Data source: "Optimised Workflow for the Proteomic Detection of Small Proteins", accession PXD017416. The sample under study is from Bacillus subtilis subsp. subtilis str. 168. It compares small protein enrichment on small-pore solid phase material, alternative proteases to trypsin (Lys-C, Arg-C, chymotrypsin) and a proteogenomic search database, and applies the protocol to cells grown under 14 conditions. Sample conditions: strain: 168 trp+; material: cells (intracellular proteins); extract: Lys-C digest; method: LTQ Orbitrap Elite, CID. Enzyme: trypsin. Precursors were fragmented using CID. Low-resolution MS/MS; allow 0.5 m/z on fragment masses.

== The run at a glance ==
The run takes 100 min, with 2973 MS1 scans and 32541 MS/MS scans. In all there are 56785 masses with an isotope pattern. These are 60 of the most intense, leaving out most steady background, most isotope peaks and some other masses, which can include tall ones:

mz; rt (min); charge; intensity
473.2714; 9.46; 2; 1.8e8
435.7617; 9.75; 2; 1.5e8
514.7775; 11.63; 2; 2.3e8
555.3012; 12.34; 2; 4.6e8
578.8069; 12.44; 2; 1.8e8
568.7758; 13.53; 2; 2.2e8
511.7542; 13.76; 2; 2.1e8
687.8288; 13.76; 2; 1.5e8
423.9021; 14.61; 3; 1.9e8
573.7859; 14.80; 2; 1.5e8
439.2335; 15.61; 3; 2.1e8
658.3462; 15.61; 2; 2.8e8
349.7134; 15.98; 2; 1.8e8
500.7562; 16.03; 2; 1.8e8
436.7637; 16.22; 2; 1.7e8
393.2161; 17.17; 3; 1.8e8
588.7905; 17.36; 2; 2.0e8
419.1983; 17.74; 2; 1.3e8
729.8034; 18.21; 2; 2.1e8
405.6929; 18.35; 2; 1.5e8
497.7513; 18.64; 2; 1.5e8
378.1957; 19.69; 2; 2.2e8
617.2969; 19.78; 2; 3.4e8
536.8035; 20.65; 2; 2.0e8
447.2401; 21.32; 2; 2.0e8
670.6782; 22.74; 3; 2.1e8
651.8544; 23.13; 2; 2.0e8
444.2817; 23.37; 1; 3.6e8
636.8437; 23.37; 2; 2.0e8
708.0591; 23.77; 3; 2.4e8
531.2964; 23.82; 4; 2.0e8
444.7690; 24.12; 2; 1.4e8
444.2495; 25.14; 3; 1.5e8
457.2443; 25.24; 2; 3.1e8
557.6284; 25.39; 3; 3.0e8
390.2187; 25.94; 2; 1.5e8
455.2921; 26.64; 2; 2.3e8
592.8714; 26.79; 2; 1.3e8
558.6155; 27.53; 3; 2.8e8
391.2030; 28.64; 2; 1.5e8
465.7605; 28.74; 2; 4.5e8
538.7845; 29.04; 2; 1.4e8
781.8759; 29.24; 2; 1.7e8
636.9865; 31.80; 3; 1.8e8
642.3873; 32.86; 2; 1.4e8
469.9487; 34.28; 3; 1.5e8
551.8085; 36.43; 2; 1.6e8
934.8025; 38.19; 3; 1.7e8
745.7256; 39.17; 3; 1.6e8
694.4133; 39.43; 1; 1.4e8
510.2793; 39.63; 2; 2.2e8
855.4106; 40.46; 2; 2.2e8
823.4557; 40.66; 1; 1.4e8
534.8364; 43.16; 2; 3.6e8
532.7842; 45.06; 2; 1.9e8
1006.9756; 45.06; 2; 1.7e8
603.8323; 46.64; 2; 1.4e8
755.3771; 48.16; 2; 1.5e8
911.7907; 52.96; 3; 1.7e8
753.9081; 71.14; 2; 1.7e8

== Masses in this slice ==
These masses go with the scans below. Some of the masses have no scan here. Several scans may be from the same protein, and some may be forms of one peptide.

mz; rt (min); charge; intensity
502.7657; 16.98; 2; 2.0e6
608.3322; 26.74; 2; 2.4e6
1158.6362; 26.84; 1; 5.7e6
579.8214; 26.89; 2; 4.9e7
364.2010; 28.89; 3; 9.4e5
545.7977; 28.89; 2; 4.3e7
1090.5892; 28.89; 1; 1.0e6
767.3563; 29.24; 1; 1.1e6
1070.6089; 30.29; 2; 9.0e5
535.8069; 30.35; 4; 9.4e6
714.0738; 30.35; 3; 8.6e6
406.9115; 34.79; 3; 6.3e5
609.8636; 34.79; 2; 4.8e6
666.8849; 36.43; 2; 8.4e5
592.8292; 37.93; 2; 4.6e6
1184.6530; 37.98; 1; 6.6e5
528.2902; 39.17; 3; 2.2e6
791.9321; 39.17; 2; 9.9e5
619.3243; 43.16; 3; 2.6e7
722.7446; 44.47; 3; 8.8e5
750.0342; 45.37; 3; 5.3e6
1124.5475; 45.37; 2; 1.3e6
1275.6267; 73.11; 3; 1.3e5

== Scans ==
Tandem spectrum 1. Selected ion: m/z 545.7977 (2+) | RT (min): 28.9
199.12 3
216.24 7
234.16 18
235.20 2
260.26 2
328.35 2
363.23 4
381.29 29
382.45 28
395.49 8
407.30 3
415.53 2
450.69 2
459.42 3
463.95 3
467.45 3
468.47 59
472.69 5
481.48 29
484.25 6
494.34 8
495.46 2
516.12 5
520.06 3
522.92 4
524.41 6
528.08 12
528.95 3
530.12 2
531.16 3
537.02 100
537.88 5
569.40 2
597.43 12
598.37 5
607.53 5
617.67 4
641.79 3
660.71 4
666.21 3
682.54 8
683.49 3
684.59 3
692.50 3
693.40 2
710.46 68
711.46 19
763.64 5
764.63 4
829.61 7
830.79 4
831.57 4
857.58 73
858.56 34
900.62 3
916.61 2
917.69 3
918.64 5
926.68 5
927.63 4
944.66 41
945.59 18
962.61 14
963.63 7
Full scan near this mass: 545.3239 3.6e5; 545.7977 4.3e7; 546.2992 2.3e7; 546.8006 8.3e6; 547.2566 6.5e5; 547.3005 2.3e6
Ranking:
1. [Delta:H(2)C(2)]-EGDRIIFSK, 0.90
Ions assigned:
m/z 234.16: y2
m/z 381.29: y3
m/z 494.34: y4
m/z 607.53: y5
m/z 763.64: y6
m/z 468.47: y8++
m/z 484.25: b4
m/z 597.43: b5
m/z 710.46: b6
m/z 857.58: b7
m/z 944.66: b8
m/z 216.24: y2-H2O
m/z 363.23: y3-H2O
m/z 917.69: y8-H2O
m/z 918.64: y8-NH3
m/z 692.50: b6-H2O
m/z 569.40: a5
m/z 682.54: a6
m/z 537.02: precursor-H2O++
m/z 495.46: y4 13C
m/z 598.37: b5 13C
m/z 711.46: b6 13C
m/z 858.56: b7 13C
m/z 945.59: b8 13C

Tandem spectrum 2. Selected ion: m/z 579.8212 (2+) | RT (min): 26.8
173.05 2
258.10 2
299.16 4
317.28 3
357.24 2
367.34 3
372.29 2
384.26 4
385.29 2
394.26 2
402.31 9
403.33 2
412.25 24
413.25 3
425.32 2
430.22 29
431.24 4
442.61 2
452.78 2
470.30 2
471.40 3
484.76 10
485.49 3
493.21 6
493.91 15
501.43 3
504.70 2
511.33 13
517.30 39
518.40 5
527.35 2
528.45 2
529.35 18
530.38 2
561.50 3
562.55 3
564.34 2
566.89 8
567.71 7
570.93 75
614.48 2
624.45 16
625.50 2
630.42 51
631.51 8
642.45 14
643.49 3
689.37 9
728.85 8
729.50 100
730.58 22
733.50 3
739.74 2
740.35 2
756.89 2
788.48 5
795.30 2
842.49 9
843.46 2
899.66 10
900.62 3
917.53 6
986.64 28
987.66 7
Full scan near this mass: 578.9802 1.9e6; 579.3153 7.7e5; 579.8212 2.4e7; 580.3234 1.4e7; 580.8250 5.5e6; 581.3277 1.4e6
Ranking:
1. TASGIVLPDSAK, 0.98
Ions assigned:
m/z 517.30: y5
m/z 630.42: y6
m/z 729.50: y7
m/z 842.49: y8
m/z 899.66: y9
m/z 986.64: y10
m/z 493.91: y10++
m/z 317.28: b4
m/z 430.22: b5
m/z 529.35: b6
m/z 642.45: b7
m/z 299.16: b4-H2O
m/z 412.25: b5-H2O
m/z 511.33: b6-H2O
m/z 624.45: b7-H2O
m/z 402.31: a5
m/z 501.43: a6
m/z 570.93: precursor-H2O++
m/z 413.25: b5-H2O 13C
m/z 431.24: b5 13C
m/z 518.40: y5 13C
m/z 530.38: b6 13C
m/z 625.50: b7-H2O 13C
m/z 631.51: y6 13C
m/z 643.49: b7 13C
m/z 730.58: y7 13C
m/z 843.46: y8 13C
m/z 900.62: y9 13C
m/z 987.66: y10 13C

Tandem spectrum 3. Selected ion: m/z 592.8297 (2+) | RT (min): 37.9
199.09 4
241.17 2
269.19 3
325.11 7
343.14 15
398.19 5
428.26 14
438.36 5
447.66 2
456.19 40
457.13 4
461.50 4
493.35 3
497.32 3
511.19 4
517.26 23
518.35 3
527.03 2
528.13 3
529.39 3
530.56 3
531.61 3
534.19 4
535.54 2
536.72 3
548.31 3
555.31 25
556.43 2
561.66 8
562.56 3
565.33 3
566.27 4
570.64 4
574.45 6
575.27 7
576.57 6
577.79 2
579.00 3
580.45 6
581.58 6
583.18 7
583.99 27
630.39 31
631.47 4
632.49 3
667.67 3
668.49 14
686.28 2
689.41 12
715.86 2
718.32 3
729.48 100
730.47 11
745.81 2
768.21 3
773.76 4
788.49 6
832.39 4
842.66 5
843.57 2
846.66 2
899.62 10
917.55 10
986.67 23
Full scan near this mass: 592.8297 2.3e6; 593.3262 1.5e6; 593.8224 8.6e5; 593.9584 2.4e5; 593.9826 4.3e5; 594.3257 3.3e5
Compared with scan 2, this peptide measures about 26.02 Da heavier. The peaks in common include scan 2's y5, y6, y7, y8, y9 and y10. Moved by the same mass: scan 2's b4 to 343.14, b5 to 456.19, b6 to 555.31, b7 to 668.49.
Ranking:
1. [Delta:H(2)C(2)]-TASGIVLPDSAK, 0.90
Ions assigned:
m/z 517.26: y5
m/z 630.39: y6
m/z 729.48: y7
m/z 842.66: y8
m/z 899.62: y9
m/z 986.67: y10
m/z 199.09: b2
m/z 343.14: b4
m/z 456.19: b5
m/z 555.31: b6
m/z 668.49: b7
m/z 325.11: b4-H2O
m/z 438.36: b5-H2O
m/z 428.26: a5
m/z 583.99: precursor-H2O++
m/z 457.13: b5 13C
m/z 518.35: y5 13C
m/z 556.43: b6 13C
m/z 631.47: y6 13C
m/z 730.47: y7 13C
m/z 843.57: y8 13C

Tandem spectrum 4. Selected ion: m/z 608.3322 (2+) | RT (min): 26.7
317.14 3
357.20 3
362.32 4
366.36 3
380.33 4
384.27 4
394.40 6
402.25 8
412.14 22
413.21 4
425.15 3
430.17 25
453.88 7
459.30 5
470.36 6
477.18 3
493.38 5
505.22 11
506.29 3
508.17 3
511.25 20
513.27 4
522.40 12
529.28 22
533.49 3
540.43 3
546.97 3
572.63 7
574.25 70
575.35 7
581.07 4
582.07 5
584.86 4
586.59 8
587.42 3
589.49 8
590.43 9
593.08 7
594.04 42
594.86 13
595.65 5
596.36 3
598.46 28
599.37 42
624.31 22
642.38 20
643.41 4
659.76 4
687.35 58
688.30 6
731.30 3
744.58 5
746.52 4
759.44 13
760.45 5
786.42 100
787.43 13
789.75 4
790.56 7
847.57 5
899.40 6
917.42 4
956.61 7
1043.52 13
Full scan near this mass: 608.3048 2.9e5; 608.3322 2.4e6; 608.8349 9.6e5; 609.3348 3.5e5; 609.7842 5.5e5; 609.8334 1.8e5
Against scan 2, this peptide measures about 57.02 Da heavier. The peaks in common include that scan's b4, b5, b6 and b7. Shifted by that mass: that scan's y5 to 574.25, y6 to 687.35, y7 to 786.42, y9 to 956.61, y10 to 1043.52.
Ranking:
1. TASGIVLPD[Carbamidomethyl]SAK, 0.60
2. TASGIVLPDSAK[Carbamidomethyl], 0.05
3. something else, 0.35
Localization is not certain.
Ions assigned (top candidate):
m/z 477.18: y4
m/z 574.25: y5
m/z 687.35: y6
m/z 786.42: y7
m/z 956.61: y9
m/z 1043.52: y10
m/z 522.40: y10++
m/z 317.14: b4
m/z 430.17: b5
m/z 529.28: b6
m/z 642.38: b7
m/z 459.30: y4-H2O
m/z 412.14: b5-H2O
m/z 511.25: b6-H2O
m/z 624.31: b7-H2O
m/z 402.25: a5
m/z 599.37: precursor-H2O++
m/z 575.35: y5 13C
m/z 643.41: b7 13C
m/z 688.30: y6 13C
m/z 787.43: y7 13C

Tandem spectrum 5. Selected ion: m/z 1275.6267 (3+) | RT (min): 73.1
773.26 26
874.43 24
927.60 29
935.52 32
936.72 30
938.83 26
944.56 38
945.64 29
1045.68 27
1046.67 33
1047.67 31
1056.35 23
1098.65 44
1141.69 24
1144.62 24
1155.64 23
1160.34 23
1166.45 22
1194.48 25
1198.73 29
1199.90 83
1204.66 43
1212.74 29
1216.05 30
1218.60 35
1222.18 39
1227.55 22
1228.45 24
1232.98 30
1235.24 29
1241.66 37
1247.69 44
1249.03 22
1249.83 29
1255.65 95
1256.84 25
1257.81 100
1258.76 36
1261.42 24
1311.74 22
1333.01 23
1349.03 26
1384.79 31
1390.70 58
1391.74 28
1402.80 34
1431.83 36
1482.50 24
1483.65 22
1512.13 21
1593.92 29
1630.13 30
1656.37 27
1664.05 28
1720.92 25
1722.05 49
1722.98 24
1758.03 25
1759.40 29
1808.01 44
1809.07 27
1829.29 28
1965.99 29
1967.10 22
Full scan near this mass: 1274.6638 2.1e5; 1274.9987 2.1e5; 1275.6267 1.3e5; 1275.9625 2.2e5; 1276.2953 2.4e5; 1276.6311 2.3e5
Ranking: no peptide assigned

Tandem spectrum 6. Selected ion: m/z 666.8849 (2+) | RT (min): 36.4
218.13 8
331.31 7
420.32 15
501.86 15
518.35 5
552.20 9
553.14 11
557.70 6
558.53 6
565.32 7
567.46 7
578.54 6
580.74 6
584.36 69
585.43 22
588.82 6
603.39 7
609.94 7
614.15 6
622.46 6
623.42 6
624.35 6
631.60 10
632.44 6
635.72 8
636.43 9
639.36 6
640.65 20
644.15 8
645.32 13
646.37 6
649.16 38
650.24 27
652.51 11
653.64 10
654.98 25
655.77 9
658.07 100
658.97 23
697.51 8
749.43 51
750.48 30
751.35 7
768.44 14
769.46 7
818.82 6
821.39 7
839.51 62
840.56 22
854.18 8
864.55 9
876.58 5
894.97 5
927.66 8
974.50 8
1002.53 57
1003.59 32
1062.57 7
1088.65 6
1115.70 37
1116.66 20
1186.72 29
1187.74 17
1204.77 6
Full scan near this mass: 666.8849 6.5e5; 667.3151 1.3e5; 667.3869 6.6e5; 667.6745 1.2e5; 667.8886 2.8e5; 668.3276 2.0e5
Ranking:
1. NRVVDLAAYIAK, 0.99
Ions assigned:
m/z 218.13: y2
m/z 331.31: y3
m/z 565.32: y5
m/z 636.43: y6
m/z 749.43: y7
m/z 864.55: y8
m/z 1062.57: y10
m/z 609.94: y11++
m/z 584.36: b5
m/z 697.51: b6
m/z 768.44: b7
m/z 839.51: b8
m/z 420.32: b8++
m/z 1002.53: b9
m/z 501.86: b9++
m/z 1115.70: b10
m/z 1186.72: b11
m/z 567.46: b5-NH3
m/z 658.07: precursor-H2O++
m/z 585.43: b5 13C
m/z 750.48: y7 13C
m/z 769.46: b7 13C
m/z 840.56: b8 13C
m/z 1003.59: b9 13C
m/z 1116.66: b10 13C
m/z 1187.74: b11 13C

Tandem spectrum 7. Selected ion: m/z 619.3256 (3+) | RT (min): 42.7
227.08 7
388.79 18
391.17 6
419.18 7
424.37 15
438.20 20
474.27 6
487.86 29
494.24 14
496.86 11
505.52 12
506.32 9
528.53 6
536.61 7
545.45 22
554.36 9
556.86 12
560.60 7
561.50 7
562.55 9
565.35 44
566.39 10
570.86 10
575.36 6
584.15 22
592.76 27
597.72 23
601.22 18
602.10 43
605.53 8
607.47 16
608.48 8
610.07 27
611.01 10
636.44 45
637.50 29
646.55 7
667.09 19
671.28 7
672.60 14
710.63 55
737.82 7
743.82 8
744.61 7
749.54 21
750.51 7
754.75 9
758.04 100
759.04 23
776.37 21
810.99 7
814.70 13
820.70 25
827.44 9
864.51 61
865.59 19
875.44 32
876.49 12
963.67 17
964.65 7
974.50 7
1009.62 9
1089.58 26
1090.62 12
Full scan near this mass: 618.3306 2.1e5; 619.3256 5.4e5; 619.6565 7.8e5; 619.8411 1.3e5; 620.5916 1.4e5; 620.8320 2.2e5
Relative to scan 6, this peptide measures about 523.20 Da heavier. Shared peaks include that scan's y5, y6, y7, y8 and y11++.
Ranking:
1. ESGYSNRVVDLAAYIAK, 0.99
Ions assigned:
m/z 494.24: y4
m/z 565.35: y5
m/z 636.44: y6
m/z 749.54: y7
m/z 864.51: y8
m/z 963.67: y9
m/z 610.07: y11++
m/z 667.09: y12++
m/z 710.63: y13++
m/z 528.53: y14+++
m/z 820.70: y15++
m/z 496.86: b9++
m/z 554.36: b10++
m/z 646.55: b12++
m/z 419.18: b4-H2O
m/z 776.37: b7-H2O
m/z 875.44: b8-H2O
m/z 974.50: b9-H2O
m/z 487.86: b9-H2O++
m/z 1089.58: b10-H2O
m/z 545.45: b10-H2O++
m/z 602.10: b11-H2O++
m/z 810.99: b15-H2O++
m/z 566.39: y5 13C
m/z 750.51: y7 13C
m/z 865.59: y8 13C
m/z 876.49: b8-H2O 13C
m/z 964.65: y9 13C
m/z 1090.62: b10-H2O 13C

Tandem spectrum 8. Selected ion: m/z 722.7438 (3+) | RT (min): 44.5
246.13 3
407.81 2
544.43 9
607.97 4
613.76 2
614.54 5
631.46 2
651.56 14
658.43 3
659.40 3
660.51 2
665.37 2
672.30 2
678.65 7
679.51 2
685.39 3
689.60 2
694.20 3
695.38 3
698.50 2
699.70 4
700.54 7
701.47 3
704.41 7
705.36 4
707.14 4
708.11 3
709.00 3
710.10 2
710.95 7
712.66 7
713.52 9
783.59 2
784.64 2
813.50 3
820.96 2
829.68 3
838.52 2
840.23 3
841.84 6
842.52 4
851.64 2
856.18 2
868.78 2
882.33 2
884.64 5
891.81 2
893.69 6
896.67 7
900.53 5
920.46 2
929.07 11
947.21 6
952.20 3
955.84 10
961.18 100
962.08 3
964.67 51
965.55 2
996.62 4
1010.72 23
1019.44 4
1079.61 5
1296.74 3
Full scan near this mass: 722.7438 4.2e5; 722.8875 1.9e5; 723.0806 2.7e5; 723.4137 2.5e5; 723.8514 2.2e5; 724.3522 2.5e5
Ranking:
1. [Delta:H(2)C(2)]-IVAAGSGRVLESGERVALEVK, 0.85
2. something else, 0.15
Ions assigned:
m/z 246.13: y2
m/z 658.43: y6
m/z 544.43: y10++
m/z 893.69: y17++
m/z 929.07: y18++
m/z 964.67: y19++
m/z 1079.61: b11
m/z 896.67: b18++
m/z 961.18: b19++
m/z 1010.72: b20++
m/z 955.84: y19-H2O++ or y19-NH3++

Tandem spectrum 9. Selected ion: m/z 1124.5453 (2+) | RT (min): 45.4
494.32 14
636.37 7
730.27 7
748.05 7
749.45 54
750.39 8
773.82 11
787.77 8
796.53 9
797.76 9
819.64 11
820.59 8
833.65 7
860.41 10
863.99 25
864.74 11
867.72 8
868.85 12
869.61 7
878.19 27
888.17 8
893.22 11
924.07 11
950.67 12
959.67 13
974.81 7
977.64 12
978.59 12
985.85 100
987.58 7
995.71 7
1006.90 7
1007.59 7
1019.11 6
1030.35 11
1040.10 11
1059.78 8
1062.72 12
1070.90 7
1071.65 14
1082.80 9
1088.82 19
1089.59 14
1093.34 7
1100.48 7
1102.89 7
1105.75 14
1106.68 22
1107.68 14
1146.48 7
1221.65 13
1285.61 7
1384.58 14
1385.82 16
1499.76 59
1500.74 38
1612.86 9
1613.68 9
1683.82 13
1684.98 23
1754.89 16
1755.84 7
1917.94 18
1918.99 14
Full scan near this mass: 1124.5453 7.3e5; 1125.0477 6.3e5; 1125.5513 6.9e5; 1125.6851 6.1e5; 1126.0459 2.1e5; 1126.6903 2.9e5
Compared with scan 7, the neutral mass is about 392.12 Da heavier. Shared peaks include that scan's y4, y6 and y7.
Ranking:
1. YDNESGYSNRVVDLAAYIAK, 0.99
Ions assigned:
m/z 494.32: y4
m/z 636.37: y6
m/z 749.45: y7
m/z 1062.72: y10
m/z 863.99: y16++
m/z 985.85: y18++
m/z 1030.35: b9
m/z 1285.61: b11
m/z 1384.58: b12
m/z 1499.76: b13
m/z 1612.86: b14
m/z 1683.82: b15
m/z 1754.89: b16
m/z 878.19: b16++
m/z 1917.94: b17
m/z 959.67: b17++
m/z 750.39: y7 13C
m/z 1500.74: b13 13C
m/z 1613.68: b14 13C
m/z 1755.84: b16 13C
m/z 1918.99: b17 13C

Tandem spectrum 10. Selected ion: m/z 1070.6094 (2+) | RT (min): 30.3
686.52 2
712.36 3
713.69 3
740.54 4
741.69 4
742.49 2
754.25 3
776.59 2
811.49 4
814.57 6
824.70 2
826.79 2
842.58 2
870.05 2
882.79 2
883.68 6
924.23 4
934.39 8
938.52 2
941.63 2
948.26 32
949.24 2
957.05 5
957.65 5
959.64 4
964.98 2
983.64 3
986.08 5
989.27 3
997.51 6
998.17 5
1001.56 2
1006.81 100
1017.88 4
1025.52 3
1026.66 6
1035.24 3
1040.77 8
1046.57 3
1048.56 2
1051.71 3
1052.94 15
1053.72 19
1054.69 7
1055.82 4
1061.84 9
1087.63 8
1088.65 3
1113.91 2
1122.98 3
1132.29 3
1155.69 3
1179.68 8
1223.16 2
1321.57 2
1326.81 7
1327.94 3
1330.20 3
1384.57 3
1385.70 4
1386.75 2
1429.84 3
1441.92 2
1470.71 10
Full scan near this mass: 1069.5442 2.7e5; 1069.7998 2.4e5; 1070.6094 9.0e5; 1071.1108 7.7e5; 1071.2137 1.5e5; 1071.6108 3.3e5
Ranking:
1. IVAAGSGRVLESGERVALEVK, 0.99
Ions assigned:
m/z 814.57: y7
m/z 1087.63: y10
m/z 712.36: b8
m/z 811.49: b9
m/z 1053.72: b11
m/z 1326.81: b14
m/z 948.26: b19++
m/z 983.64: y9-NH3
m/z 1179.68: b13-H2O
m/z 1061.84: precursor-H2O++
m/z 1054.69: b11 13C
m/z 1088.65: y10 13C
m/z 1327.94: b14 13C

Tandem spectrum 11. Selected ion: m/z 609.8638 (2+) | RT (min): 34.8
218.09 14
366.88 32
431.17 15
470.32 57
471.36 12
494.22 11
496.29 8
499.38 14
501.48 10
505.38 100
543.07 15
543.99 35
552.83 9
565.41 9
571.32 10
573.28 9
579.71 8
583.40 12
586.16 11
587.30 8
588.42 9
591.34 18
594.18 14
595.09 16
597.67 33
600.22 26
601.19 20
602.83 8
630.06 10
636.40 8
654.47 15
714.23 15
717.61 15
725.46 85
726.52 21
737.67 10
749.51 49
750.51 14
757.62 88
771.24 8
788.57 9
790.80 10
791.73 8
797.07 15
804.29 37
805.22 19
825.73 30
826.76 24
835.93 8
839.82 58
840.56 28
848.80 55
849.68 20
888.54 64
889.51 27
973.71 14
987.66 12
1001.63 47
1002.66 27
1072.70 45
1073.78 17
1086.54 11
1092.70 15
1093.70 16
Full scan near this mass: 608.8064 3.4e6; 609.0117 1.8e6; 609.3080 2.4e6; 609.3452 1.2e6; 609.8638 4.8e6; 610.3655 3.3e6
Compared with scan 6, this peptide measures about 114.04 Da lighter. Recurring here: scan 6's y2, y5, y6 and y7. Moved by the same mass: that scan's b5 to 470.32 (b4 here), b6 to 583.40 (b5 here), b7 to 654.47 (b6 here), b8 to 725.46 (b7 here), b9 to 888.54 (b8 here).
Ranking:
1. RVVDLAAYIAK, 0.99
Ions assigned:
m/z 218.09: y2
m/z 494.22: y4
m/z 565.41: y5
m/z 636.40: y6
m/z 749.51: y7
m/z 470.32: b4
m/z 583.40: b5
m/z 654.47: b6
m/z 725.46: b7
m/z 888.54: b8
m/z 1001.63: b9
m/z 1072.70: b10
m/z 471.36: b4 13C
m/z 726.52: b7 13C
m/z 750.51: y7 13C
m/z 889.51: b8 13C
m/z 1002.66: b9 13C
m/z 1073.78: b10 13C

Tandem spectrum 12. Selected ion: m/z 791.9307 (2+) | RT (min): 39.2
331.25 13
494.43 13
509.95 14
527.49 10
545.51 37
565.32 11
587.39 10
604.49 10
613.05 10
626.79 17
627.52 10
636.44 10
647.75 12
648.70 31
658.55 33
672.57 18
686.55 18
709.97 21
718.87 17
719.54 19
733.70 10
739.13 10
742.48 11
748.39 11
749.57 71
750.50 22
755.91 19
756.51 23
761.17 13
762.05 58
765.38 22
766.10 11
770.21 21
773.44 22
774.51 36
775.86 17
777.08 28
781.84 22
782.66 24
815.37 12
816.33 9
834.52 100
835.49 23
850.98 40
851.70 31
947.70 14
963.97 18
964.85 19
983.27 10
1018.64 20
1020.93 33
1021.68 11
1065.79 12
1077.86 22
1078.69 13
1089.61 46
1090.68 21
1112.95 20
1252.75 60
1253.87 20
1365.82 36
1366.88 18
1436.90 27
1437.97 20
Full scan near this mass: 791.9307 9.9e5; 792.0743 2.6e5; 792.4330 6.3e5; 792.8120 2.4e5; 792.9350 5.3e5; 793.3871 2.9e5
Relative to scan 6, this peptide measures about 250.09 Da heavier. The peaks in common include that scan's y3, y5, y6 and y7. Moved by the same mass, divided by the ion's charge: scan 6's b5 to 834.52 (b7 here), b6 to 947.70 (b8 here), b7 to 1018.64 (b9 here), b8 to 1089.61 (b10 here), b8++ to 545.51 (b10++ here).
Ranking:
1. YSNRVVDLAAYIAK, 0.99
Ions assigned:
m/z 331.25: y3
m/z 494.43: y4
m/z 565.32: y5
m/z 636.44: y6
m/z 749.57: y7
m/z 719.54: b6
m/z 834.52: b7
m/z 947.70: b8
m/z 1018.64: b9
m/z 1089.61: b10
m/z 545.51: b10++
m/z 1252.75: b11
m/z 1365.82: b12
m/z 1436.90: b13
m/z 750.50: y7 13C
m/z 835.49: b7 13C
m/z 1090.68: b10 13C
m/z 1253.87: b11 13C
m/z 1366.88: b12 13C
m/z 1437.97: b13 13C

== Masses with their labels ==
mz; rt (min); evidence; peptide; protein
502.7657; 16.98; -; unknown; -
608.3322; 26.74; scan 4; TASGIVLPD[Carbamidomethyl]SAK (uncertain); groES, if the peptide is right
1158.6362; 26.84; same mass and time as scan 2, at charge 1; TASGIVLPDSAK; groES
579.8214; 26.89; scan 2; TASGIVLPDSAK; groES
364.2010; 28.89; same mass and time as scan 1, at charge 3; [Delta:H(2)C(2)]-EGDRIIFSK; groES
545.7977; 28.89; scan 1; [Delta:H(2)C(2)]-EGDRIIFSK; groES
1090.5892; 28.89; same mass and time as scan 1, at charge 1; [Delta:H(2)C(2)]-EGDRIIFSK; groES
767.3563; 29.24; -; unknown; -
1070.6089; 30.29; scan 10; IVAAGSGRVLESGERVALEVK; groES
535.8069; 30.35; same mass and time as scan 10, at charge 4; IVAAGSGRVLESGERVALEVK; groES
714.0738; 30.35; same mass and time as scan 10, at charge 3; IVAAGSGRVLESGERVALEVK; groES
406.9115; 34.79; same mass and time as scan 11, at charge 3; RVVDLAAYIAK; gapA
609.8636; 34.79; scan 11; RVVDLAAYIAK; gapA
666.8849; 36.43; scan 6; NRVVDLAAYIAK; gapA
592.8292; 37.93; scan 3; [Delta:H(2)C(2)]-TASGIVLPDSAK; groES
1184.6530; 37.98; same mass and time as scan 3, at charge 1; [Delta:H(2)C(2)]-TASGIVLPDSAK; groES
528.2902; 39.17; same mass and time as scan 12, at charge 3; YSNRVVDLAAYIAK; gapA
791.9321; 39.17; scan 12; YSNRVVDLAAYIAK; gapA
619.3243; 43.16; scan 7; ESGYSNRVVDLAAYIAK; gapA
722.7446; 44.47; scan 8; [Delta:H(2)C(2)]-IVAAGSGRVLESGERVALEVK; groES
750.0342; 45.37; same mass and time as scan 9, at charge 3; YDNESGYSNRVVDLAAYIAK; gapA
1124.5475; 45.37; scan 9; YDNESGYSNRVVDLAAYIAK; gapA
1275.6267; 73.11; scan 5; unknown; -

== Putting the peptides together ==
- Scans 1, 2, 3, 8 and 10: 3 peptides of Co-chaperonin GroES (groES, P28599). These scans cover residues 20-31 and 39-68 of its 94 residues. Scan 4 may belong here too.
- Scans 6, 7, 9, 11 and 12: 5 peptides of Glyceraldehyde-3-phosphate dehydrogenase 1 (gapA, P09124). These scans cover residues 313-332 of its 335 residues.